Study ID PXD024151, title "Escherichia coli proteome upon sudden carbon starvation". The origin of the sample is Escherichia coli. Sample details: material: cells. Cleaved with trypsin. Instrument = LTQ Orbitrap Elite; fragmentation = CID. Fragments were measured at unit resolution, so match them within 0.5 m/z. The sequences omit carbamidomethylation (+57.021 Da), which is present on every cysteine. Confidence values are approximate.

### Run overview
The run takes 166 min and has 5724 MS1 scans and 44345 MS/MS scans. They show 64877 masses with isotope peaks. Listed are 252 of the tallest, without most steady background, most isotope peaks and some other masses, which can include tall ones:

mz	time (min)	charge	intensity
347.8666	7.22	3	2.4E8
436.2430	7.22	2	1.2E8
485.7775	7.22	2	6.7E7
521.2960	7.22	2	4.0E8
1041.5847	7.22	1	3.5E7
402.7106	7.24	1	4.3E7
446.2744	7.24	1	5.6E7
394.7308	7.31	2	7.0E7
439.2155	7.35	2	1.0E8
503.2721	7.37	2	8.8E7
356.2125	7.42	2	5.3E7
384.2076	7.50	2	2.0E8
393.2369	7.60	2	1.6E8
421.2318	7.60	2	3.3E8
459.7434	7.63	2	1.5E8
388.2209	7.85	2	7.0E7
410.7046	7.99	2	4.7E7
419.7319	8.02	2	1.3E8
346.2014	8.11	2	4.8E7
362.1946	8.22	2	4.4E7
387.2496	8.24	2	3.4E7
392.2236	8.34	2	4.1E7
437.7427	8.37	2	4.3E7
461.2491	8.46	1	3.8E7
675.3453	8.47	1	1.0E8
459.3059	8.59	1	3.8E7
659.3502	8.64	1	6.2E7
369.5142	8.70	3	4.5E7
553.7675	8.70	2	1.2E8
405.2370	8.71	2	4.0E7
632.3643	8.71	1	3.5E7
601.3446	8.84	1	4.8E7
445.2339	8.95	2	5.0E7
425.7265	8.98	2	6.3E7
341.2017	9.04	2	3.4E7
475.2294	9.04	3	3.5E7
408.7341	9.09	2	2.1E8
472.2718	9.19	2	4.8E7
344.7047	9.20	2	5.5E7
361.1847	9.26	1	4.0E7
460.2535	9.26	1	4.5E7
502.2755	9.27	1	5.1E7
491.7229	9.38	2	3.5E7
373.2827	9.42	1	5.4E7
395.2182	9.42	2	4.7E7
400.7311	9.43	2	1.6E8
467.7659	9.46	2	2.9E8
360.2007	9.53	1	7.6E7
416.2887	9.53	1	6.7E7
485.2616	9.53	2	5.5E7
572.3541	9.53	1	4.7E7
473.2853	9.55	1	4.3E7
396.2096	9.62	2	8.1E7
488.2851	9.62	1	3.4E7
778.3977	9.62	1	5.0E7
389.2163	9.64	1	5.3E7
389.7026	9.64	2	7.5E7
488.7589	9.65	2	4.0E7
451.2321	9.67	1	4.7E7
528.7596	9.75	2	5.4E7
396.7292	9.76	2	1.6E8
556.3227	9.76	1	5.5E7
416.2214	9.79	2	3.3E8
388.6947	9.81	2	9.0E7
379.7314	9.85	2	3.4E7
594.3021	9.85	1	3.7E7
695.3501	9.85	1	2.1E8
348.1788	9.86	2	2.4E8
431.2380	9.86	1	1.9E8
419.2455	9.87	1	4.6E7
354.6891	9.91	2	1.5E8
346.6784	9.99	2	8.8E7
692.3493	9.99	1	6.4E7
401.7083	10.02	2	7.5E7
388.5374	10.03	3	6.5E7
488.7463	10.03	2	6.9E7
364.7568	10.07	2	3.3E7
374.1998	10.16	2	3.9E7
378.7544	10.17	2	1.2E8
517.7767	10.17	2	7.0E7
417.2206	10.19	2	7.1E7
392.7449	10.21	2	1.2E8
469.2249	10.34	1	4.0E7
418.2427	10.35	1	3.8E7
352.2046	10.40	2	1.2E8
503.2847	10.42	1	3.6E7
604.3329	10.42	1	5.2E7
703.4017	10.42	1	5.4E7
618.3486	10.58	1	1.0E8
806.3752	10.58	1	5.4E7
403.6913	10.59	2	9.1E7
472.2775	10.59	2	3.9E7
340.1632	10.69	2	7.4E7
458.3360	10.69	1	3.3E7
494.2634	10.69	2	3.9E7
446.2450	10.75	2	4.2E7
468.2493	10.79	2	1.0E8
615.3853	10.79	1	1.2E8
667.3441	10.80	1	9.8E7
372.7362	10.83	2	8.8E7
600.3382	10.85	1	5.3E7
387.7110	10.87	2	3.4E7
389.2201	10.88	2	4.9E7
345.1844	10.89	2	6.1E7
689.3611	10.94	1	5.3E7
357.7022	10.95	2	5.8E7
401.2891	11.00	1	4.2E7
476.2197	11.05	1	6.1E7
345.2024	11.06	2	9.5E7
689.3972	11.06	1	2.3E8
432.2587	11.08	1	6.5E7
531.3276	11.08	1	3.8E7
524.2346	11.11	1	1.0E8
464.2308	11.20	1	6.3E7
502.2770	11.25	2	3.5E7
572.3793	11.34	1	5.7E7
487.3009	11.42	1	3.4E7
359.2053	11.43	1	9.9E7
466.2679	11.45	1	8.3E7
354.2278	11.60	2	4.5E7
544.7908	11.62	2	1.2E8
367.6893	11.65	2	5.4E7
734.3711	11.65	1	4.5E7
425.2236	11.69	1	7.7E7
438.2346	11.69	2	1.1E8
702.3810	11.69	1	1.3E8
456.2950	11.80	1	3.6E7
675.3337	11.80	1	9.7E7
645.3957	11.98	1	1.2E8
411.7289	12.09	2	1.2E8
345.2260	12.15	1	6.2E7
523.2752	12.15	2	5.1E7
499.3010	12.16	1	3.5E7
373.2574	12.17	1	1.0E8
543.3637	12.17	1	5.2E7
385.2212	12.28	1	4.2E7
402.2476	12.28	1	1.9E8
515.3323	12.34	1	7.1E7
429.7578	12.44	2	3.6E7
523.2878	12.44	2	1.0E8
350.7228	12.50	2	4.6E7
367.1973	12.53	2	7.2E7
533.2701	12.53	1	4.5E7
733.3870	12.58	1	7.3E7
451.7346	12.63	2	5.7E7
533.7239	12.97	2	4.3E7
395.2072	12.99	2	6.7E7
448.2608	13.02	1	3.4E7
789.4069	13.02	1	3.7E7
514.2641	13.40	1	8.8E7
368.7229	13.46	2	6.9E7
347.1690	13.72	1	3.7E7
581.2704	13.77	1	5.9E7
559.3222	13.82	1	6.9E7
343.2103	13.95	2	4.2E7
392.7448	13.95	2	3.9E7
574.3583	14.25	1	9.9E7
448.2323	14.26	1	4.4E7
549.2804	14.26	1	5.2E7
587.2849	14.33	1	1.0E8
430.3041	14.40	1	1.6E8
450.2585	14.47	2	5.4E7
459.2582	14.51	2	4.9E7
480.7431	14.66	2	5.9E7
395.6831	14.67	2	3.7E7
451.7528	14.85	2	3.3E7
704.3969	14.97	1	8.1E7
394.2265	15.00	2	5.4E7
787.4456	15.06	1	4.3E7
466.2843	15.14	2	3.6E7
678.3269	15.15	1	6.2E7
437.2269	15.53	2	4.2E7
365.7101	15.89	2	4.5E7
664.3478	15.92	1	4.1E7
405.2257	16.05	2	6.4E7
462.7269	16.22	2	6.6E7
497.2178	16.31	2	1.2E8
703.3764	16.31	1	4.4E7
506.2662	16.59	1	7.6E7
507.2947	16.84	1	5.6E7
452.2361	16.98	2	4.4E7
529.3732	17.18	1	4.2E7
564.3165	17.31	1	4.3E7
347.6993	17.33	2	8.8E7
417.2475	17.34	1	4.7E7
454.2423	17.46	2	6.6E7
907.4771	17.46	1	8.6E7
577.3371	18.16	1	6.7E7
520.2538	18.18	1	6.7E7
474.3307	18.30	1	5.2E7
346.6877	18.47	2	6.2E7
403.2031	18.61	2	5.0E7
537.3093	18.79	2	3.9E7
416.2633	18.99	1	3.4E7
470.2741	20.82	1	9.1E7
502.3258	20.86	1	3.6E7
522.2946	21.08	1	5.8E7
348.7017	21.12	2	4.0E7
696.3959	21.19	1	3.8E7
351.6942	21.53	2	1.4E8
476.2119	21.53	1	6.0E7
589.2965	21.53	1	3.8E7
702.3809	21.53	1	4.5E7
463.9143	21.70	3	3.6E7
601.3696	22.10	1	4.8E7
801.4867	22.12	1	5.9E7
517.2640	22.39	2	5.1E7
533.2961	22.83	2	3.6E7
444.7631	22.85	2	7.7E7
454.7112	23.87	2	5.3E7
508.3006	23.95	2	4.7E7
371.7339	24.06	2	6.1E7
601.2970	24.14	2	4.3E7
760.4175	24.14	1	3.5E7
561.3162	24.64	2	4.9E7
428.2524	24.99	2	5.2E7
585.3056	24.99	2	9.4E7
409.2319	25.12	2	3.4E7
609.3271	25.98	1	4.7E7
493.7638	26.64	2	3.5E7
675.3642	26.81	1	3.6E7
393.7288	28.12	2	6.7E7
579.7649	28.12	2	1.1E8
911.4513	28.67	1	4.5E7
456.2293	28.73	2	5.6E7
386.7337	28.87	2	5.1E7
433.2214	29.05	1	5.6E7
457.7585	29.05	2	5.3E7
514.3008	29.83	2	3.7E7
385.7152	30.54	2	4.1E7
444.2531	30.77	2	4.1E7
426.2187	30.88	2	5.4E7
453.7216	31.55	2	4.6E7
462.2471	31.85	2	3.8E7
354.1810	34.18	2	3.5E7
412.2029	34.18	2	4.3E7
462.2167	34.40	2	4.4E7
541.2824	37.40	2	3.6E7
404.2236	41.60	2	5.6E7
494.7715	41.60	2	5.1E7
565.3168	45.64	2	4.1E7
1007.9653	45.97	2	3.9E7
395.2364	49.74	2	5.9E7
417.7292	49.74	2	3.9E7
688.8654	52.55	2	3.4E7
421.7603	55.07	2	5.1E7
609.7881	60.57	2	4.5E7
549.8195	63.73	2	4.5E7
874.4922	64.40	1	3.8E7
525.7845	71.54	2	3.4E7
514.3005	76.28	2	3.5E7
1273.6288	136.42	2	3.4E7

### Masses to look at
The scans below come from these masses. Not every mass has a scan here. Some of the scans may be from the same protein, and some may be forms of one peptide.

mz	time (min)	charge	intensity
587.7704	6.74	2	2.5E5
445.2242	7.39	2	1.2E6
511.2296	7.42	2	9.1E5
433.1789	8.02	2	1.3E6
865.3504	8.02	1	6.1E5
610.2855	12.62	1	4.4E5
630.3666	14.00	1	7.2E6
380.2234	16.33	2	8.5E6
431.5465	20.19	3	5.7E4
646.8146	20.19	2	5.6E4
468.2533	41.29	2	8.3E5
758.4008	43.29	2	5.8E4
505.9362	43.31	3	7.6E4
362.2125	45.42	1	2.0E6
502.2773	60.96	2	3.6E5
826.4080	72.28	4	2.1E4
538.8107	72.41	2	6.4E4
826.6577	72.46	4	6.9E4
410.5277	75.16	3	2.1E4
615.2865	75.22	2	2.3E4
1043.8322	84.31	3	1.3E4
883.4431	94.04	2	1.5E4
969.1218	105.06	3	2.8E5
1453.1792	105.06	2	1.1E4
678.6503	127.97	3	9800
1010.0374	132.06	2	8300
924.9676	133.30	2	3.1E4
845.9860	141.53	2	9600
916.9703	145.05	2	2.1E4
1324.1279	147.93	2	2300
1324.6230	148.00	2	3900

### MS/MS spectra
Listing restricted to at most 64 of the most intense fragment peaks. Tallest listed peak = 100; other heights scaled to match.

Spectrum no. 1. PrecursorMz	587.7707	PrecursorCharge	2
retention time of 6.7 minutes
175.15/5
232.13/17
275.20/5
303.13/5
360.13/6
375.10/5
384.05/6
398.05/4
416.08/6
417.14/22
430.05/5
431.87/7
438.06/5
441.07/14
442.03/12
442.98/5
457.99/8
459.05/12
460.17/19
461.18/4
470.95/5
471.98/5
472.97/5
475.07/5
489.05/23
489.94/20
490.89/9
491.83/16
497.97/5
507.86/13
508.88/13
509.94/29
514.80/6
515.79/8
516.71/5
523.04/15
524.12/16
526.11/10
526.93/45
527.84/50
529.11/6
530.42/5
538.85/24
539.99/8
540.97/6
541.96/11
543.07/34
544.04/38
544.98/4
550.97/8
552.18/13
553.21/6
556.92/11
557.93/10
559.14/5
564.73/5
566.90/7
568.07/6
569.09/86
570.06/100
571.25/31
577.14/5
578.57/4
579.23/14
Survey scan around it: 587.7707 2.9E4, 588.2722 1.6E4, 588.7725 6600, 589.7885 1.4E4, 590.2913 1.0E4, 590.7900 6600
Assignments: 175.15 (y1), 232.13 (y2), 360.13 (y3), 489.05 (y4)
Match: PNACKDEQGR, 65%

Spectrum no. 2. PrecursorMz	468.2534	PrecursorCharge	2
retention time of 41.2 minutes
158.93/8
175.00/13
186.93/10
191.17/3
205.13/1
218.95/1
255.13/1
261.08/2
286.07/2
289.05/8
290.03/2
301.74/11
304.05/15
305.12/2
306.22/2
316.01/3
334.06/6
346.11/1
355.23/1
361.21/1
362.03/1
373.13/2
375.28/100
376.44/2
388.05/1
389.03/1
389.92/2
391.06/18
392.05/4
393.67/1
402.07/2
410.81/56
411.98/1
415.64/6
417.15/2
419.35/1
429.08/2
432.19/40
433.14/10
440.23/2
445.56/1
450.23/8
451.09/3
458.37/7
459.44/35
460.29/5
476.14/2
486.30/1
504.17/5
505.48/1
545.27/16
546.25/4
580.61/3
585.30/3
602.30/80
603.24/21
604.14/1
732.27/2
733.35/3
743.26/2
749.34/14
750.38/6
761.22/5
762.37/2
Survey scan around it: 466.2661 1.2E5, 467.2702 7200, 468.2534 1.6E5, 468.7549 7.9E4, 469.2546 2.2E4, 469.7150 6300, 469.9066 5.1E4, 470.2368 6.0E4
Assignments: 158.93 (a2), 175.00 (y1), 186.93 (b2), 301.74 (y5^2), 304.05 (y2), 316.01 (b3-H2O), 334.06 (b3), 373.13 (b4-H2O), 375.28 (y6^2), 391.06 (b4), 392.05 (b4 13C), 410.81 (y7^2), 432.19 (y3), 433.14 (y3 13C), 459.44 (p-H2O^2), 476.14 (a5), 504.17 (b5), 545.27 (y4), 546.25 (y4 13C), 585.30 (y5-NH3), 602.30 (y5), 603.24 (y5 13C), 733.35 (a7), 749.34 (y6), 750.38 (y6 13C), 761.22 (b7), 762.37 (b7 13C)
Match: DAFGIKER, 99%

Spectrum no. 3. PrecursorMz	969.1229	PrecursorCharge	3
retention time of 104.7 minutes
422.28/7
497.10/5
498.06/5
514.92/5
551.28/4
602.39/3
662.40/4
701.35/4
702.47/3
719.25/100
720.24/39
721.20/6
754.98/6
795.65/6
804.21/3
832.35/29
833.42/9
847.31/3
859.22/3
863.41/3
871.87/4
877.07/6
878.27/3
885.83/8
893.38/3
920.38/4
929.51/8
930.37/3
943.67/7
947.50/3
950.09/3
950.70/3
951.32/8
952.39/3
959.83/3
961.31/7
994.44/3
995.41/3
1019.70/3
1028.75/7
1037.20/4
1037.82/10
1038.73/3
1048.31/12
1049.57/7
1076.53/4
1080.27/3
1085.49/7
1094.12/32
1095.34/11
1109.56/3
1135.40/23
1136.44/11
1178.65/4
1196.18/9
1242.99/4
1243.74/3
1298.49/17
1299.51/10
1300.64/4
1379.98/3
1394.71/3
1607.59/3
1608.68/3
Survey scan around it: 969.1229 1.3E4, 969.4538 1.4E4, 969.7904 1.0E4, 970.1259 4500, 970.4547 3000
Assignments: 497.10 (b5-H2O), 498.06 (b5-NH3), 551.28 (y4), 719.25 (y6), 720.24 (y6 13C), 804.21 (b15^2), 832.35 (y7), 833.42 (y7 13C), 885.83 (b16^2), 929.51 (b17^2), 961.31 (y8), 1037.82 (b19^2), 1048.31 (y9), 1094.12 (b20^2), 1135.40 (y10), 1136.44 (y10 13C), 1196.18 (y21^2), 1298.49 (y11), 1299.51 (y11 13C), 1607.59 (b15), 1608.68 (b15 13C)
Match: ESAQVFDTKGNESDVYSSEIPAEFQK, 99%

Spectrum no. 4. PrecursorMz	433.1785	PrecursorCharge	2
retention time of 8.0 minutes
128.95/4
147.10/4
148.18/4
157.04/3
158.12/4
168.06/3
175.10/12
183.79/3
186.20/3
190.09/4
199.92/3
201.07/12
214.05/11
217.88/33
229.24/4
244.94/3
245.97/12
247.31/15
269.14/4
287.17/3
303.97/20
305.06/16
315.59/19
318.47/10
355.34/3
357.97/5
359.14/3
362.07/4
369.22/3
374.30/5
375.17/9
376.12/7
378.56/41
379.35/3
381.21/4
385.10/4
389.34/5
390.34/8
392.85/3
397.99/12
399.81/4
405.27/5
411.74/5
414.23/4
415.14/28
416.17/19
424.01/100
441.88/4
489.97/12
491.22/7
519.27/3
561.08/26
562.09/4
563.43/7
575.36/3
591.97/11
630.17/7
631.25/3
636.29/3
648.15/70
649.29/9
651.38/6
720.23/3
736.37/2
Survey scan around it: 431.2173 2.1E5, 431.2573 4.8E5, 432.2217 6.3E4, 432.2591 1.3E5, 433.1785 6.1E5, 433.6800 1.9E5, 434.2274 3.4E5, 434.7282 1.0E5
Assignments: 157.04 (y1-H2O), 175.10 (y1), 190.09 (a2), 199.92 (b2-H2O), 217.88 (b2), 303.97 (y2), 315.59 (y6-H2O^2), 375.17 (y3), 424.01 (p-H2O^2), 489.97 (y4), 561.08 (y5), 630.17 (y6-H2O), 648.15 (y6), 649.29 (y6 13C)
Match: GCSADAER, 99%

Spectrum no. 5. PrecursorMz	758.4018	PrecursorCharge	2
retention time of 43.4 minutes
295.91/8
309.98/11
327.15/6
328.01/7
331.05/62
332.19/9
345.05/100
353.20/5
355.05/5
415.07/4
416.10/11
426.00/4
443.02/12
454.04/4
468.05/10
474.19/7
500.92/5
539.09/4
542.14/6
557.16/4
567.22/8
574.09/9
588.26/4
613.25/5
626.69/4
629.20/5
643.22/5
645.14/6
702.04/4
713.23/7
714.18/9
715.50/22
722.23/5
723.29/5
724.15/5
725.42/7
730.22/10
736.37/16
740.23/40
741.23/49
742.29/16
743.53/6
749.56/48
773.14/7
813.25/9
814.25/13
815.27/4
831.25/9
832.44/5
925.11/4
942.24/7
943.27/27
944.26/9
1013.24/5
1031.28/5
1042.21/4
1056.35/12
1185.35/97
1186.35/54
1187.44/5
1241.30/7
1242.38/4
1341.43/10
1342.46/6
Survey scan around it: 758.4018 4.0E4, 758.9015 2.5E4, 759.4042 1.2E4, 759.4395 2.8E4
Assignments: 331.05 (y3), 355.05 (b4-NH3), 415.07 (a5), 416.10 (y7^2), 426.00 (b5-NH3), 443.02 (b5), 539.09 (b6-NH3), 557.16 (y5-NH3), 574.09 (y5), 713.23 (y6-NH3), 730.22 (y6), 749.56 (p-H2O^2), 813.25 (y7-H2O), 814.25 (y7-NH3), 815.27 (y7-NH3 13C), 831.25 (y7), 832.44 (y7 13C), 943.27 (y8-NH3), 944.26 (y8-NH3 13C), 1056.35 (y9-NH3), 1185.35 (b11), 1186.35 (b11 13C), 1242.38 (b12), 1341.43 (b13), 1342.46 (b13 13C)
Match: SAVNAIETRQDGVR, 99%

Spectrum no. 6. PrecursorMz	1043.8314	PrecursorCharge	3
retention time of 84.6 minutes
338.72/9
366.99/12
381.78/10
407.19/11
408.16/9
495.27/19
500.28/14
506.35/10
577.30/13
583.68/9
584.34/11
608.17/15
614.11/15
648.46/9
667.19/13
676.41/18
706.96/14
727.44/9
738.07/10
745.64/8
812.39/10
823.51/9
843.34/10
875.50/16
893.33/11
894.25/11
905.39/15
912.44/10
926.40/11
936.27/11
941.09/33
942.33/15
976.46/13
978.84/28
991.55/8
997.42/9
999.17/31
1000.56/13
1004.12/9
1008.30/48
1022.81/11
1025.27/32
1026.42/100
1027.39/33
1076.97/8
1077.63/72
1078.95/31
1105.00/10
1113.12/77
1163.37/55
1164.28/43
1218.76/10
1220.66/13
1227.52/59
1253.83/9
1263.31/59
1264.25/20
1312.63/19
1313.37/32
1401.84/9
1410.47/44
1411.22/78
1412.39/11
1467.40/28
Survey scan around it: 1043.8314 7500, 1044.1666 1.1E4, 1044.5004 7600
Assignments: 407.19 (b4), 506.35 (b5), 577.30 (a6), 614.11 (y6), 676.41 (b7), 875.50 (y24^3), 905.39 (b9), 941.09 (y26^3), 976.46 (b10), 999.17 (y9), 1008.30 (b19^2), 1077.63 (y19^2), 1113.12 (y20^2), 1163.37 (y21^2), 1227.52 (y22^2), 1263.31 (y23^2), 1312.63 (y24^2 or b13-H2O), 1410.47 (y26^2), 1467.40 (y27^2)
Match: VPLPVVAQTAPEQQEENNADNRDN[Ammonia-loss]GGMPR, 25%; or VPLPVVAQTAPEQQEENNADN[Ammonia-loss]RDNGGMPR, 5%
The peaks do not settle the modification site.

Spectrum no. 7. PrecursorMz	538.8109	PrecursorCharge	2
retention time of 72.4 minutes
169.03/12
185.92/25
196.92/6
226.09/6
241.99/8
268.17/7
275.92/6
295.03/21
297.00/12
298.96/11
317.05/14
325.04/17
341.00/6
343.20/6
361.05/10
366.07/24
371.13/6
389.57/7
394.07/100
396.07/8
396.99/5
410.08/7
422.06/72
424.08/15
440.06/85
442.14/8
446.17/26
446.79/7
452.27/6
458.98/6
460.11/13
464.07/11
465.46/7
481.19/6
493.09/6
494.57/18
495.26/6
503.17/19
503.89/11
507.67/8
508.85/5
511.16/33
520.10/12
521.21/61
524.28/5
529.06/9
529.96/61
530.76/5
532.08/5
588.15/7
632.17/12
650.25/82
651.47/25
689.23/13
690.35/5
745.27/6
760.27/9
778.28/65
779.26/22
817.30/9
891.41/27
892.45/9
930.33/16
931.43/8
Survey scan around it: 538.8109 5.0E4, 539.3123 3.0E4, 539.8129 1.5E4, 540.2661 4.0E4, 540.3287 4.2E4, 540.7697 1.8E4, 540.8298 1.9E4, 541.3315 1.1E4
Assignments: 169.03 (b2-NH3), 185.92 (b2), 241.99 (y2-H2O), 268.17 (y5^2), 298.96 (b3), 317.05 (y3), 389.57 (y7^2), 410.08 (b4-NH3), 446.17 (y4-H2O or y8^2), 464.07 (y4), 503.17 (y9^2), 524.28 (b5-H2O), 529.96 (p-H2O^2), 632.17 (y6-H2O), 650.25 (y6), 760.27 (b7), 778.28 (y7), 779.26 (y7 13C), 817.30 (b8), 891.41 (y8), 892.45 (y8 13C), 930.33 (b9), 931.43 (b9 13C)
Match: ANLKDAFGIK, 99%

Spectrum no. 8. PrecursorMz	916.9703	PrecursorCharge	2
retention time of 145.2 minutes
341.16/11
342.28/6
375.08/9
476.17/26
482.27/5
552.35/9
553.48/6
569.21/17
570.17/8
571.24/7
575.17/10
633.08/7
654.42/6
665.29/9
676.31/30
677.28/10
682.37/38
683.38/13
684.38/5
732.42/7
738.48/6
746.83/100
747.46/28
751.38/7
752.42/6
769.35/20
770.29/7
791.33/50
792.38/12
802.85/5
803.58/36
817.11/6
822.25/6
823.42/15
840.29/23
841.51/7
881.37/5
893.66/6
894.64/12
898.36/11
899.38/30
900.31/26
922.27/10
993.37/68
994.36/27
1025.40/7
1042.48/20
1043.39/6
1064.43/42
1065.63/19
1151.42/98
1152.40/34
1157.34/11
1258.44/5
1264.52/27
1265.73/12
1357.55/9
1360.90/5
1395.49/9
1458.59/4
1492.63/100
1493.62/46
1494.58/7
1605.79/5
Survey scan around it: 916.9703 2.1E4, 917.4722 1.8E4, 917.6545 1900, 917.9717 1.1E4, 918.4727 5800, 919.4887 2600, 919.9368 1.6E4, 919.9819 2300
Assignments: 341.16 (b3), 375.08 (y3), 476.17 (y4), 552.35 (b5-NH3), 569.21 (b5), 570.17 (b5 13C), 575.17 (y5), 654.42 (a6), 665.29 (b6-NH3), 676.31 (y6), 677.28 (y6 13C), 682.37 (b6), 683.38 (b6 13C), 746.83 (y14^2), 751.38 (b7-H2O), 769.35 (b7), 770.29 (b7 13C), 791.33 (y7), 792.38 (y7 13C), 803.58 (y15^2), 822.25 (b8-H2O), 823.42 (b8-NH3), 840.29 (b8), 922.27 (y8), 993.37 (y9), 994.36 (y9 13C), 1025.40 (b10-NH3), 1042.48 (b10), 1043.39 (b10 13C), 1064.43 (y10), 1151.42 (y11), 1152.40 (y11 13C), 1258.44 (b12), 1264.52 (y12), 1357.55 (b13), 1395.49 (y13), 1458.59 (b14), 1492.63 (y14), 1493.62 (y14 13C), 1605.79 (y15)
Match: LNIPMLSAAMDTVTEAR, 99%

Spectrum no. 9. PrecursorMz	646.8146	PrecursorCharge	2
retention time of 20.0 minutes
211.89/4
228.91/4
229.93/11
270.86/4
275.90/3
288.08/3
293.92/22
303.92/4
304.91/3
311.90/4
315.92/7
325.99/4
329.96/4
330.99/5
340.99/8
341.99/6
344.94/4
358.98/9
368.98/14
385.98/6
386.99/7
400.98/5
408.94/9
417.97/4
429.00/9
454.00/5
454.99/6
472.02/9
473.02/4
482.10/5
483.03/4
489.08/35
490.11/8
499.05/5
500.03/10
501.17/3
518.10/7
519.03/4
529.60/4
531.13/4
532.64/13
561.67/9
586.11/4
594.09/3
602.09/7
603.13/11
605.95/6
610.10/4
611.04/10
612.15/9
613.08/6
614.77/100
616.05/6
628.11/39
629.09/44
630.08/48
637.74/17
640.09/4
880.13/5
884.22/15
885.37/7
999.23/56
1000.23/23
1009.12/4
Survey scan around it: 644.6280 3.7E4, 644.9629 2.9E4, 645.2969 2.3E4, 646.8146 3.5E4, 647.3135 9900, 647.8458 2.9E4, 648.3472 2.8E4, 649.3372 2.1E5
Assignments: 275.90 (y2-H2O), 293.92 (y2), 408.94 (y3), 500.03 (b9^2), 561.67 (y9^2), 611.04 (y10^2), 637.74 (p-H2O^2), 880.13 (y7), 884.22 (b8), 885.37 (b8 13C), 999.23 (b9), 1000.23 (b9 13C), 1009.12 (y8)
Match: AVLEERADDM[Oxidation]K, 95%

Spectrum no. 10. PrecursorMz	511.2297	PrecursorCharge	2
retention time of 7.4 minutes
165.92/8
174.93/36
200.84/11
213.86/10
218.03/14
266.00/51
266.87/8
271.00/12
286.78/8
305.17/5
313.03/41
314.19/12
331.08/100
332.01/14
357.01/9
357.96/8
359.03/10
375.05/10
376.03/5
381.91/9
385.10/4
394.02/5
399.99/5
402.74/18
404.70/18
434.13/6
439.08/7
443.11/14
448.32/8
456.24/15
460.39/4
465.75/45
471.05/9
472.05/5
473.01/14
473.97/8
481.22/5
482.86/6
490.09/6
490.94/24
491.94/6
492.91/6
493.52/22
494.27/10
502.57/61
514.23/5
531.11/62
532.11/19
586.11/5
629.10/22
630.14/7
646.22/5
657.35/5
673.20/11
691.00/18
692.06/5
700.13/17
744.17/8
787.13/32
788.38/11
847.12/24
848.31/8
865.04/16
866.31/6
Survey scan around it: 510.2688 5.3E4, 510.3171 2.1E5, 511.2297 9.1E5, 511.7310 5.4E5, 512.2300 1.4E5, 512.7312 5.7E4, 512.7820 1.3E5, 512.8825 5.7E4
Against scan 4, the neutral mass is about 156.10 Da heavier. The peaks in common include that scan's b2 and y1. Moved by the same mass: that scan's y3 to 531.11 (y4 here), y4 to 646.22 (y5 here).
Assignments: 174.93 (y1), 218.03 (b2), 266.00 (y4^2), 313.03 (y2-H2O), 331.08 (y2), 359.03 (y6^2), 402.74 (y7^2), 443.11 (y3-NH3), 473.01 (b5-H2O), 490.94 (b5), 491.94 (b5 13C), 531.11 (y4), 532.11 (y4 13C), 629.10 (y5-NH3), 630.14 (y5-NH3 13C), 646.22 (y5), 691.00 (b7), 692.06 (b7 13C), 700.13 (y6-NH3), 847.12 (b8), 848.31 (b8 13C)
Match: GCSADAERR, 99%

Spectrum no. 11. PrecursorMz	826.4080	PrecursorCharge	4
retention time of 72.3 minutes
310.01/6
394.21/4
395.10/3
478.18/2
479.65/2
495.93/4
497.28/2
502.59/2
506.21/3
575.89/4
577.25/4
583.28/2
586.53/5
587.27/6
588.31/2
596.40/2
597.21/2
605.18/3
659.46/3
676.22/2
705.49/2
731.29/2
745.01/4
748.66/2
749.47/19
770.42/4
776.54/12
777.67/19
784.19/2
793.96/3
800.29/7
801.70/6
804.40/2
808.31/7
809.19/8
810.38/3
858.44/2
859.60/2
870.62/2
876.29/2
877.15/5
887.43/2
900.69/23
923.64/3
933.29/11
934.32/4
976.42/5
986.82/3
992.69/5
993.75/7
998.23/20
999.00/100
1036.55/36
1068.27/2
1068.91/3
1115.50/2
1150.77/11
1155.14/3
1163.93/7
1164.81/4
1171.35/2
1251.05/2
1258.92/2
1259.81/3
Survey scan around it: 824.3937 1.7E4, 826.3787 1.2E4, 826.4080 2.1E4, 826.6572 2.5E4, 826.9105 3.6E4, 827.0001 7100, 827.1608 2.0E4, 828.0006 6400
Assignments: 506.21 (b5), 776.54 (y20^3 or a8), 804.40 (b8), 858.44 (y15^2), 933.29 (y25^3), 1036.55 (y28^3), 1163.93 (y20^2)
Match: VPLPVVAQTAPEQQEENNADNRDNGGMPRR, 99%

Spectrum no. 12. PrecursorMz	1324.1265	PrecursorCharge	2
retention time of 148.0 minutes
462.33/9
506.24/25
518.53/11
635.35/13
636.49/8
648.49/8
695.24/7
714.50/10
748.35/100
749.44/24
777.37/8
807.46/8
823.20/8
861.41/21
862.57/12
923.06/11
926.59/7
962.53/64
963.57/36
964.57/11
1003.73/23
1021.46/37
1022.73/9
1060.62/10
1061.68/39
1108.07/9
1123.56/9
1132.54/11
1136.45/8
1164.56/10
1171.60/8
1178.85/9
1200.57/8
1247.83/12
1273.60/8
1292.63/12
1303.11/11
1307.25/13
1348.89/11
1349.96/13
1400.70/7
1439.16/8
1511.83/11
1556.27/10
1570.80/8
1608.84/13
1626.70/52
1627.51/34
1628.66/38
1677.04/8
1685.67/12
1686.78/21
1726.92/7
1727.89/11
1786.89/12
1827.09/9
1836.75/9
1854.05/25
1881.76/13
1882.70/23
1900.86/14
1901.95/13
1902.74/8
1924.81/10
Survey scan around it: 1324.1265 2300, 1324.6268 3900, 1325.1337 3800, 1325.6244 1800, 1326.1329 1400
Assignments: 506.24 (y4), 635.35 (y5), 695.24 (a6), 748.35 (y6), 749.44 (y6 13C), 861.41 (y7), 862.57 (y7 13C), 962.53 (y8), 963.57 (y8 13C), 1021.46 (b9), 1061.68 (y9), 1132.54 (y10), 1136.45 (b10), 1247.83 (y11), 1348.89 (y12), 1400.70 (b12), 1511.83 (y13), 1608.84 (y14-H2O), 1626.70 (y14), 1627.51 (y14 13C), 1685.67 (b15), 1786.89 (b16), 1854.05 (y16), 1924.81 (y17)
Match: FIEADFAQVDYTDAVTILENCGR, 99%

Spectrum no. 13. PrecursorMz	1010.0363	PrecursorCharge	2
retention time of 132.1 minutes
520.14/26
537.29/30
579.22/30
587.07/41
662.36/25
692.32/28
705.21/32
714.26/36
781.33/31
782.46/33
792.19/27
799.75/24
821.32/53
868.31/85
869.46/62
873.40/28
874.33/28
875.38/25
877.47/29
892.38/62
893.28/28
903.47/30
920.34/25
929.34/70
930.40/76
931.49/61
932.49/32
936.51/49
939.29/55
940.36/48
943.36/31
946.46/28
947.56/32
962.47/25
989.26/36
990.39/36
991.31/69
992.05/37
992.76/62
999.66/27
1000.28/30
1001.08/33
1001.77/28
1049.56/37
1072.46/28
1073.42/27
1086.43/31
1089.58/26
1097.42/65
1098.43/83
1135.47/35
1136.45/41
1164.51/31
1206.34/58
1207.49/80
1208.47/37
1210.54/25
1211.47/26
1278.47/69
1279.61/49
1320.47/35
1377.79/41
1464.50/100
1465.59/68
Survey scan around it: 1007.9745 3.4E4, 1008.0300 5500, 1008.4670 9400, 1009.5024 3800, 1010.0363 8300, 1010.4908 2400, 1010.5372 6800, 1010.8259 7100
Assignments: 537.29 (b5-H2O), 587.07 (y6), 782.46 (y15^2), 821.32 (y8), 936.51 (y9), 1001.08 (p-H2O^2), 1001.77 (p-NH3^2), 1049.56 (y10), 1164.51 (y11), 1278.47 (y12), 1279.61 (y12 13C), 1377.79 (y13), 1464.50 (y14), 1465.59 (y14 13C)
Match: QIITVSVNDLDSFGQGVAR, 99%

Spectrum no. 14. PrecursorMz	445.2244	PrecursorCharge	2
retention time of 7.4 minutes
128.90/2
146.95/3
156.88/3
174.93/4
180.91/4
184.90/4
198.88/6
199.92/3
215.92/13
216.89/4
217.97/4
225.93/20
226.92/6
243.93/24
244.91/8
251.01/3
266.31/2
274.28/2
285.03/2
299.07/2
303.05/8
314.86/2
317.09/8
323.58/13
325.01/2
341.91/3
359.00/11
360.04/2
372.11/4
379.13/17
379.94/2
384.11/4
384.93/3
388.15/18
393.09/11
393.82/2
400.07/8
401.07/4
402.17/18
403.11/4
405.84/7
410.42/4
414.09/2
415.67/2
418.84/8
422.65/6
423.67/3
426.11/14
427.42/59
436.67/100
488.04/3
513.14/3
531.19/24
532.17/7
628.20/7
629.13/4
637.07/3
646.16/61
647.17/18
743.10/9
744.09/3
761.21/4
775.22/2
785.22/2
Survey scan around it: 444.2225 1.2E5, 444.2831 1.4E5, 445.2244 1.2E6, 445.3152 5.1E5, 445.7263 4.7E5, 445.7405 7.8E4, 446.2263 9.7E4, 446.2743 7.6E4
Assignments: 146.95 (y1), 215.92 (a2), 225.93 (b2-H2O), 243.93 (b2), 285.03 (y2-H2O), 303.05 (y2), 323.58 (y5^2), 341.91 (b3-NH3), 359.00 (b3), 360.04 (b3 13C), 379.13 (y6-H2O^2), 384.11 (y3-H2O), 388.15 (y6^2), 402.17 (y3), 403.11 (y3 13C), 488.04 (b4), 513.14 (y4-H2O), 531.19 (y4), 532.17 (y4 13C), 628.20 (y5-H2O), 646.16 (y5), 647.17 (y5 13C), 743.10 (b6), 744.09 (b6 13C), 775.22 (y6)
Match: NEDEVRK, 99%

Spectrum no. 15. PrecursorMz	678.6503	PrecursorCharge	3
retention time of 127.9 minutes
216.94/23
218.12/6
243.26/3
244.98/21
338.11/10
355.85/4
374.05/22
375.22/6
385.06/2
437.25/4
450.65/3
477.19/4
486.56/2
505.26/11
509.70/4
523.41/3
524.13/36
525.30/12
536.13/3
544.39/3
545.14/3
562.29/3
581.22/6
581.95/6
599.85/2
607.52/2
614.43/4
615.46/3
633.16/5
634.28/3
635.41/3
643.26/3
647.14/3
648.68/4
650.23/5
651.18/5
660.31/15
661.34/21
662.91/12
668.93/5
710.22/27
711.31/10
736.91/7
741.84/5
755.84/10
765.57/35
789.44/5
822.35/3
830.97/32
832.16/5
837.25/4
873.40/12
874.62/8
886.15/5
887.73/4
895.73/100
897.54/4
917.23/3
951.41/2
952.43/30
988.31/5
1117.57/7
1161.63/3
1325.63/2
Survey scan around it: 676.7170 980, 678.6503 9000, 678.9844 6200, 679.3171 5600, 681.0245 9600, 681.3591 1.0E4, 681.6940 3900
Assignments: 216.94 (a2), 244.98 (b2), 338.11 (y2), 374.05 (b3), 375.22 (b3 13C), 437.25 (y5^2), 505.26 (b4), 524.13 (y3), 525.30 (y3 13C), 562.29 (b5), 581.22 (b10^2), 662.91 (b11^2), 710.22 (y4), 711.31 (y4 13C), 736.91 (y10^2), 755.84 (b12^2), 765.57 (y11^2), 789.44 (b7), 830.97 (y12^2), 873.40 (y5), 895.73 (y13^2), 917.23 (b8), 952.43 (y14^2), 988.31 (y6), 1117.57 (y7), 1161.63 (b10)
Match: MLEMGLNKEDYWWYR, 99%

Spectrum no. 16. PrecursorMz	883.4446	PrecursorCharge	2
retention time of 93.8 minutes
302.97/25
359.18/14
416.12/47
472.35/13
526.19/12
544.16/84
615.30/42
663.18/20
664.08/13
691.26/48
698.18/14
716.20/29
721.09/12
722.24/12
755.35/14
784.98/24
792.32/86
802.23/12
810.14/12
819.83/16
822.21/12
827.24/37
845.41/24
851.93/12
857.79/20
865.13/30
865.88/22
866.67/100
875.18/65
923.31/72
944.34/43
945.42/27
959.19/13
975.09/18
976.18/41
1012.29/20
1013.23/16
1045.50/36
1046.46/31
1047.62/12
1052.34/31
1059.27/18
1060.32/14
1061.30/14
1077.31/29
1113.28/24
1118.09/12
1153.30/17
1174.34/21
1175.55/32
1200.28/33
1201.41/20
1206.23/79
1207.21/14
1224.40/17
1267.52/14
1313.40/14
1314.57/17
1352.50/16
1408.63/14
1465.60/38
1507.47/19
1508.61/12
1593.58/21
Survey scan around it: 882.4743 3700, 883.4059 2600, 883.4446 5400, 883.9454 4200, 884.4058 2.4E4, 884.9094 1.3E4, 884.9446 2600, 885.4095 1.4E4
Assignments: 359.18 (y3), 472.35 (y4), 721.09 (b6), 822.21 (b7), 944.34 (y9), 945.42 (y9 13C), 1045.50 (y10)
Match: VVDMM[Oxidation]ETGSNDVLVIK, 65%; or VVDM[Oxidation]METGSNDVLVIK, 25%
The peaks do not settle the modification site.

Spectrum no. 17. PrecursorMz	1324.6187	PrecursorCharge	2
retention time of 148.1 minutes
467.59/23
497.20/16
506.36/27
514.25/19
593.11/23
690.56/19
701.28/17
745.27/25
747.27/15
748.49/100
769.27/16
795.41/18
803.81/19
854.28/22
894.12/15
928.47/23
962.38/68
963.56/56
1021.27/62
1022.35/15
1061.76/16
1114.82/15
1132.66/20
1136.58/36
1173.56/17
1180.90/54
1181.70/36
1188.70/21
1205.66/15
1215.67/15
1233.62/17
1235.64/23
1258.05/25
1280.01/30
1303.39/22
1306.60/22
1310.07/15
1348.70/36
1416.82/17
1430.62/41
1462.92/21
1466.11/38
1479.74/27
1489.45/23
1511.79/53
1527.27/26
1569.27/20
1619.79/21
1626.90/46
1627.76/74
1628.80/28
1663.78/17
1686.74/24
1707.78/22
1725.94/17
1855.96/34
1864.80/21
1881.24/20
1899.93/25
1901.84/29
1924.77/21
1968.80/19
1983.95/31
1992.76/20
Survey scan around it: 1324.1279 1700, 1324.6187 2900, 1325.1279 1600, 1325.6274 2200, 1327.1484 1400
Assignments: 506.36 (y4), 748.49 (y6), 962.38 (y8), 1021.27 (b9), 1022.35 (b9 13C), 1061.76 (y9), 1132.66 (y10), 1136.58 (b10), 1348.70 (y12), 1511.79 (y13), 1626.90 (y14), 1707.78 (y15-H2O), 1725.94 (y15), 1899.93 (b17), 1924.77 (y17)
Match: FIEADFAQVDYTDAVTILENCGR via the M+1 peak, 30%; or FIEADFAQ[Deamidated]VDYTDAVTILENCGR, 30%
Either deamidation, or the instrument picked a heavier isotope.

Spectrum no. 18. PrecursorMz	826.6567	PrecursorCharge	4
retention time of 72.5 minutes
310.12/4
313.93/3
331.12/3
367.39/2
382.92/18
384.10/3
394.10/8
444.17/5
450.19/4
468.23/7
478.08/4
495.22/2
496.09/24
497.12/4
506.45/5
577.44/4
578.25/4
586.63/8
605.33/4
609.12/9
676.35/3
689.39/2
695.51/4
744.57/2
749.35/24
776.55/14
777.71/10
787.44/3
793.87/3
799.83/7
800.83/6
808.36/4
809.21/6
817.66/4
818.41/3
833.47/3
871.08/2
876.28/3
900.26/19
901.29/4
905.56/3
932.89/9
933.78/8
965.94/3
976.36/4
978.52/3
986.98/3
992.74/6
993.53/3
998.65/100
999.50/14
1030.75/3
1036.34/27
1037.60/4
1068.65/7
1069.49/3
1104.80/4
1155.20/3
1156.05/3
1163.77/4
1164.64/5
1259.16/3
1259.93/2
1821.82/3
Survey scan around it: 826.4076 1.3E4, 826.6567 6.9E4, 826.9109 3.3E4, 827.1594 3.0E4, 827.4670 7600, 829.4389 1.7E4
Assignments: 310.12 (b3), 331.12 (y2), 506.45 (b5), 577.44 (a6), 586.63 (y10^2), 605.33 (b6), 676.35 (b7), 776.55 (y20^3 or a8), 793.87 (y14^2), 900.26 (y24^3), 905.56 (b9), 986.98 (y17^2), 998.65 (y27^3), 1036.34 (y28^3)
Match: VPLPVVAQTAPEQQEENNADNRDNGGMPRR via the M+1 peak, 70%; or VPLPVVAQTAPEQ[Deamidated]QEENNADNRDNGGMPRR, 10%

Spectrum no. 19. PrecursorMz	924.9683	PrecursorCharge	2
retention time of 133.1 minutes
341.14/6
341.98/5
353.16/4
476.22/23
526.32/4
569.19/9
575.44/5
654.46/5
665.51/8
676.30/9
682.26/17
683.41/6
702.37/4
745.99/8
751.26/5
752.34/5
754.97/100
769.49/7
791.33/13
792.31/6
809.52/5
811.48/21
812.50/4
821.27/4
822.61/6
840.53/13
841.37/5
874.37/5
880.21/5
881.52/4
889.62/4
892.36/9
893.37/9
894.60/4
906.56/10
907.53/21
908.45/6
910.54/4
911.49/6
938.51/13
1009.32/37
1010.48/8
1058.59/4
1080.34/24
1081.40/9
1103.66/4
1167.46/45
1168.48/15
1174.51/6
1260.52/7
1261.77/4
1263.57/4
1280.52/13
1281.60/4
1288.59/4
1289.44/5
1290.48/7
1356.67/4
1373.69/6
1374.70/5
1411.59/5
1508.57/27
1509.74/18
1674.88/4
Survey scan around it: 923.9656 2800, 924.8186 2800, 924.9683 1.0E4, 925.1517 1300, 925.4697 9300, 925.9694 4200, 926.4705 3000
Compared with scan 8, this peptide measures about 16.00 Da heavier. Shared peaks include that scan's b3, b5, b6, b7, b8, y4, y6 and y7. Shifted by that mass: scan 8's b10 to 1058.59, b13 to 1373.69, y8 to 938.51, y9 to 1009.32, y10 to 1080.34.
Assignments: 341.14 (b3), 476.22 (y4), 569.19 (b5), 654.46 (a6), 665.51 (b6-NH3), 676.30 (y6), 682.26 (b6), 683.41 (b6 13C), 745.99 (y14-H2O^2), 751.26 (b7-H2O), 752.34 (b7-NH3), 754.97 (y14^2), 769.49 (b7), 791.33 (y7), 792.31 (y7 13C), 811.48 (y15^2), 840.53 (b8), 841.37 (b8 13C), 911.49 (b9), 938.51 (y8), 1009.32 (y9), 1010.48 (y9 13C), 1058.59 (b10), 1080.34 (y10), 1081.40 (y10 13C), 1167.46 (y11), 1168.48 (y11 13C), 1263.57 (y12-NH3), 1280.52 (y12), 1281.60 (y12 13C), 1356.67 (b13-NH3), 1373.69 (b13), 1374.70 (b13 13C), 1411.59 (y13), 1508.57 (y14), 1509.74 (y14 13C), 1674.88 (b16)
Match: LNIPMLSAAM[Oxidation]DTVTEAR, 99%

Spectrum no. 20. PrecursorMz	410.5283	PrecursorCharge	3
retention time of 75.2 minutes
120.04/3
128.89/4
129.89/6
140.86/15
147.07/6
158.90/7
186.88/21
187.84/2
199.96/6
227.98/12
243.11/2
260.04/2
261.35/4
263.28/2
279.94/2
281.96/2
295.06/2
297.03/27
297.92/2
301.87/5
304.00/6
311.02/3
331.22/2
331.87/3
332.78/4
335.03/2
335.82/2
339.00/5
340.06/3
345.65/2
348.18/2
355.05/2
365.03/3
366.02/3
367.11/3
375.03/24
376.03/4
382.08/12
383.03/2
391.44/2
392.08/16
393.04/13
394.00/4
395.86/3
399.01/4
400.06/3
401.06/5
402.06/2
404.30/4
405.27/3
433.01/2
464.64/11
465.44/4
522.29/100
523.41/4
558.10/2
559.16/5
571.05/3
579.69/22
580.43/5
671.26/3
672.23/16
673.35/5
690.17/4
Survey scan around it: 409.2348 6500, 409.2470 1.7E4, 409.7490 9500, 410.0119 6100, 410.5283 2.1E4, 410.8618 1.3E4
Assignments: 158.90 (a2), 186.88 (b2), 301.87 (b3), 304.00 (y2), 335.03 (y5^2), 375.03 (y3), 376.03 (y3 13C), 433.01 (b4), 464.64 (y7^2), 522.29 (y8^2), 579.69 (y9^2), 690.17 (b6-H2O)
Match: ADDMKFFAER, 99%

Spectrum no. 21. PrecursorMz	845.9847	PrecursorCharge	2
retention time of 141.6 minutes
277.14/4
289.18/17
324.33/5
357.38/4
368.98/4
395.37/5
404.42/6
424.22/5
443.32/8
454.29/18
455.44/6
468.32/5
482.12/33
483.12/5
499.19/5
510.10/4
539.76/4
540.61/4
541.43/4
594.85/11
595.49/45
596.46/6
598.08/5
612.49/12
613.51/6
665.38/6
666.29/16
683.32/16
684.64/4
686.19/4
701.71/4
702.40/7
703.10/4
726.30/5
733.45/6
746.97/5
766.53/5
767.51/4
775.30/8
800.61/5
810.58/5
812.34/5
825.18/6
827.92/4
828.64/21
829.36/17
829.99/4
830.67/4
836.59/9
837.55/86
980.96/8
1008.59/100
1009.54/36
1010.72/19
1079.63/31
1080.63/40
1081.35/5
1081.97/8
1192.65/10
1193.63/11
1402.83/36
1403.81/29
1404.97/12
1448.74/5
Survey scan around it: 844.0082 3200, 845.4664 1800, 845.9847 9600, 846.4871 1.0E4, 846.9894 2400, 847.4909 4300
Assignments: 289.18 (b2), 357.38 (y3), 368.98 (b3-NH3), 482.12 (b4-NH3), 483.12 (b4-NH3 13C), 499.19 (b4), 612.49 (b5), 613.51 (b5 13C), 665.38 (b6-H2O), 666.29 (b6-NH3), 683.32 (b6), 766.53 (y7-NH3), 1008.59 (y9), 1009.54 (y9 13C), 1079.63 (y10), 1192.65 (y11), 1193.63 (a11), 1402.83 (y13), 1403.81 (y13 13C)
Match: QCPILAPQLEALLPK, 90%

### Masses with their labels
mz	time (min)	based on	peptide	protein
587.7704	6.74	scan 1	PNACKDEQGR (uncertain)	guaB, if the peptide is right
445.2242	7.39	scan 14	NEDEVRK	valS
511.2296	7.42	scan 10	GCSADAERR	valS
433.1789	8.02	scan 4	GCSADAER	valS
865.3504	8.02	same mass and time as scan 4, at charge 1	GCSADAER	valS
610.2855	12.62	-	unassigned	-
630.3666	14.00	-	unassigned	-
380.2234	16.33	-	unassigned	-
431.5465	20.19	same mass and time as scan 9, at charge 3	AVLEERADDM[Oxidation]K	asnS
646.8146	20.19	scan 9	AVLEERADDM[Oxidation]K	asnS
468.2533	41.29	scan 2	DAFGIKER	rimM
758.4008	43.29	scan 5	SAVNAIETRQDGVR	rne
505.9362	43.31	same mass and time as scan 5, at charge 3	SAVNAIETRQDGVR	rne
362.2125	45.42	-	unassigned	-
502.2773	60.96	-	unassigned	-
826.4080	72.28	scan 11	VPLPVVAQTAPEQQEENNADNRDNGGMPRR	rne
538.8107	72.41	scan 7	ANLKDAFGIK	rimM
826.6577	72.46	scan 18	VPLPVVAQTAPEQQEENNADNRDNGGMPRR via the M+1 peak (uncertain)	rne, if the peptide is right
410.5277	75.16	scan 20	ADDMKFFAER	asnS
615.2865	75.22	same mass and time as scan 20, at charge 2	ADDMKFFAER	asnS
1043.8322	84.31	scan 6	VPLPVVAQTAPEQQEENNADNRDN[Ammonia-loss]GGMPR (only a guess)	rne, if the peptide is right
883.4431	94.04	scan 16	VVDMM[Oxidation]ETGSNDVLVIK (site uncertain)	rimM
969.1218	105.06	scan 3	ESAQVFDTKGNESDVYSSEIPAEFQK	valS
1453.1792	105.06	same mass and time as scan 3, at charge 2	ESAQVFDTKGNESDVYSSEIPAEFQK	valS
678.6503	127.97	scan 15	MLEMGLNKEDYWWYR	asnS
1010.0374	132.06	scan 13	QIITVSVNDLDSFGQGVAR	rlmD
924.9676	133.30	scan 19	LNIPMLSAAM[Oxidation]DTVTEAR	guaB
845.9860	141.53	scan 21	QCPILAPQLEALLPK	rlmD
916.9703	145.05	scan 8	LNIPMLSAAMDTVTEAR	guaB
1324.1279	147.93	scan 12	FIEADFAQVDYTDAVTILENCGR	asnS
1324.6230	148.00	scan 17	FIEADFAQVDYTDAVTILENCGR via the M+1 peak (only a guess)	asnS, if the peptide is right

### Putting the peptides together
- Scans 2, 7 and 16: 3 peptides of Ribosome maturation factor RimM (rimM, P0A7X8). These scans cover residues 127-154 of its 182 residues.
- Scans 3, 4, 10 and 14: 4 peptides of Valine--tRNA ligase (valS, P07118). These scans cover residues 309-334, 450-456 and 828-836 of its 951 residues.
- Scans 5 and 11: 2 peptides of Ribonuclease E (rne, P21513). These scans cover residues 457-470 and 768-797 of its 1061 residues. Scans 6 and 18 may belong here too.
- Scans 9, 12, 15 and 20: 4 peptides of Asparagine--tRNA ligase (asnS, P0A8M0). These scans cover residues 276-291, 303-325 and 407-421 of its 466 residues. Scan 17 may belong here too.
- Scans 13 and 21: 2 peptides of 23S rRNA (uracil(1939)-C(5))-methyltransferase RlmD (rlmD, P55135). These scans cover residues 15-33 and 161-175 of its 433 residues.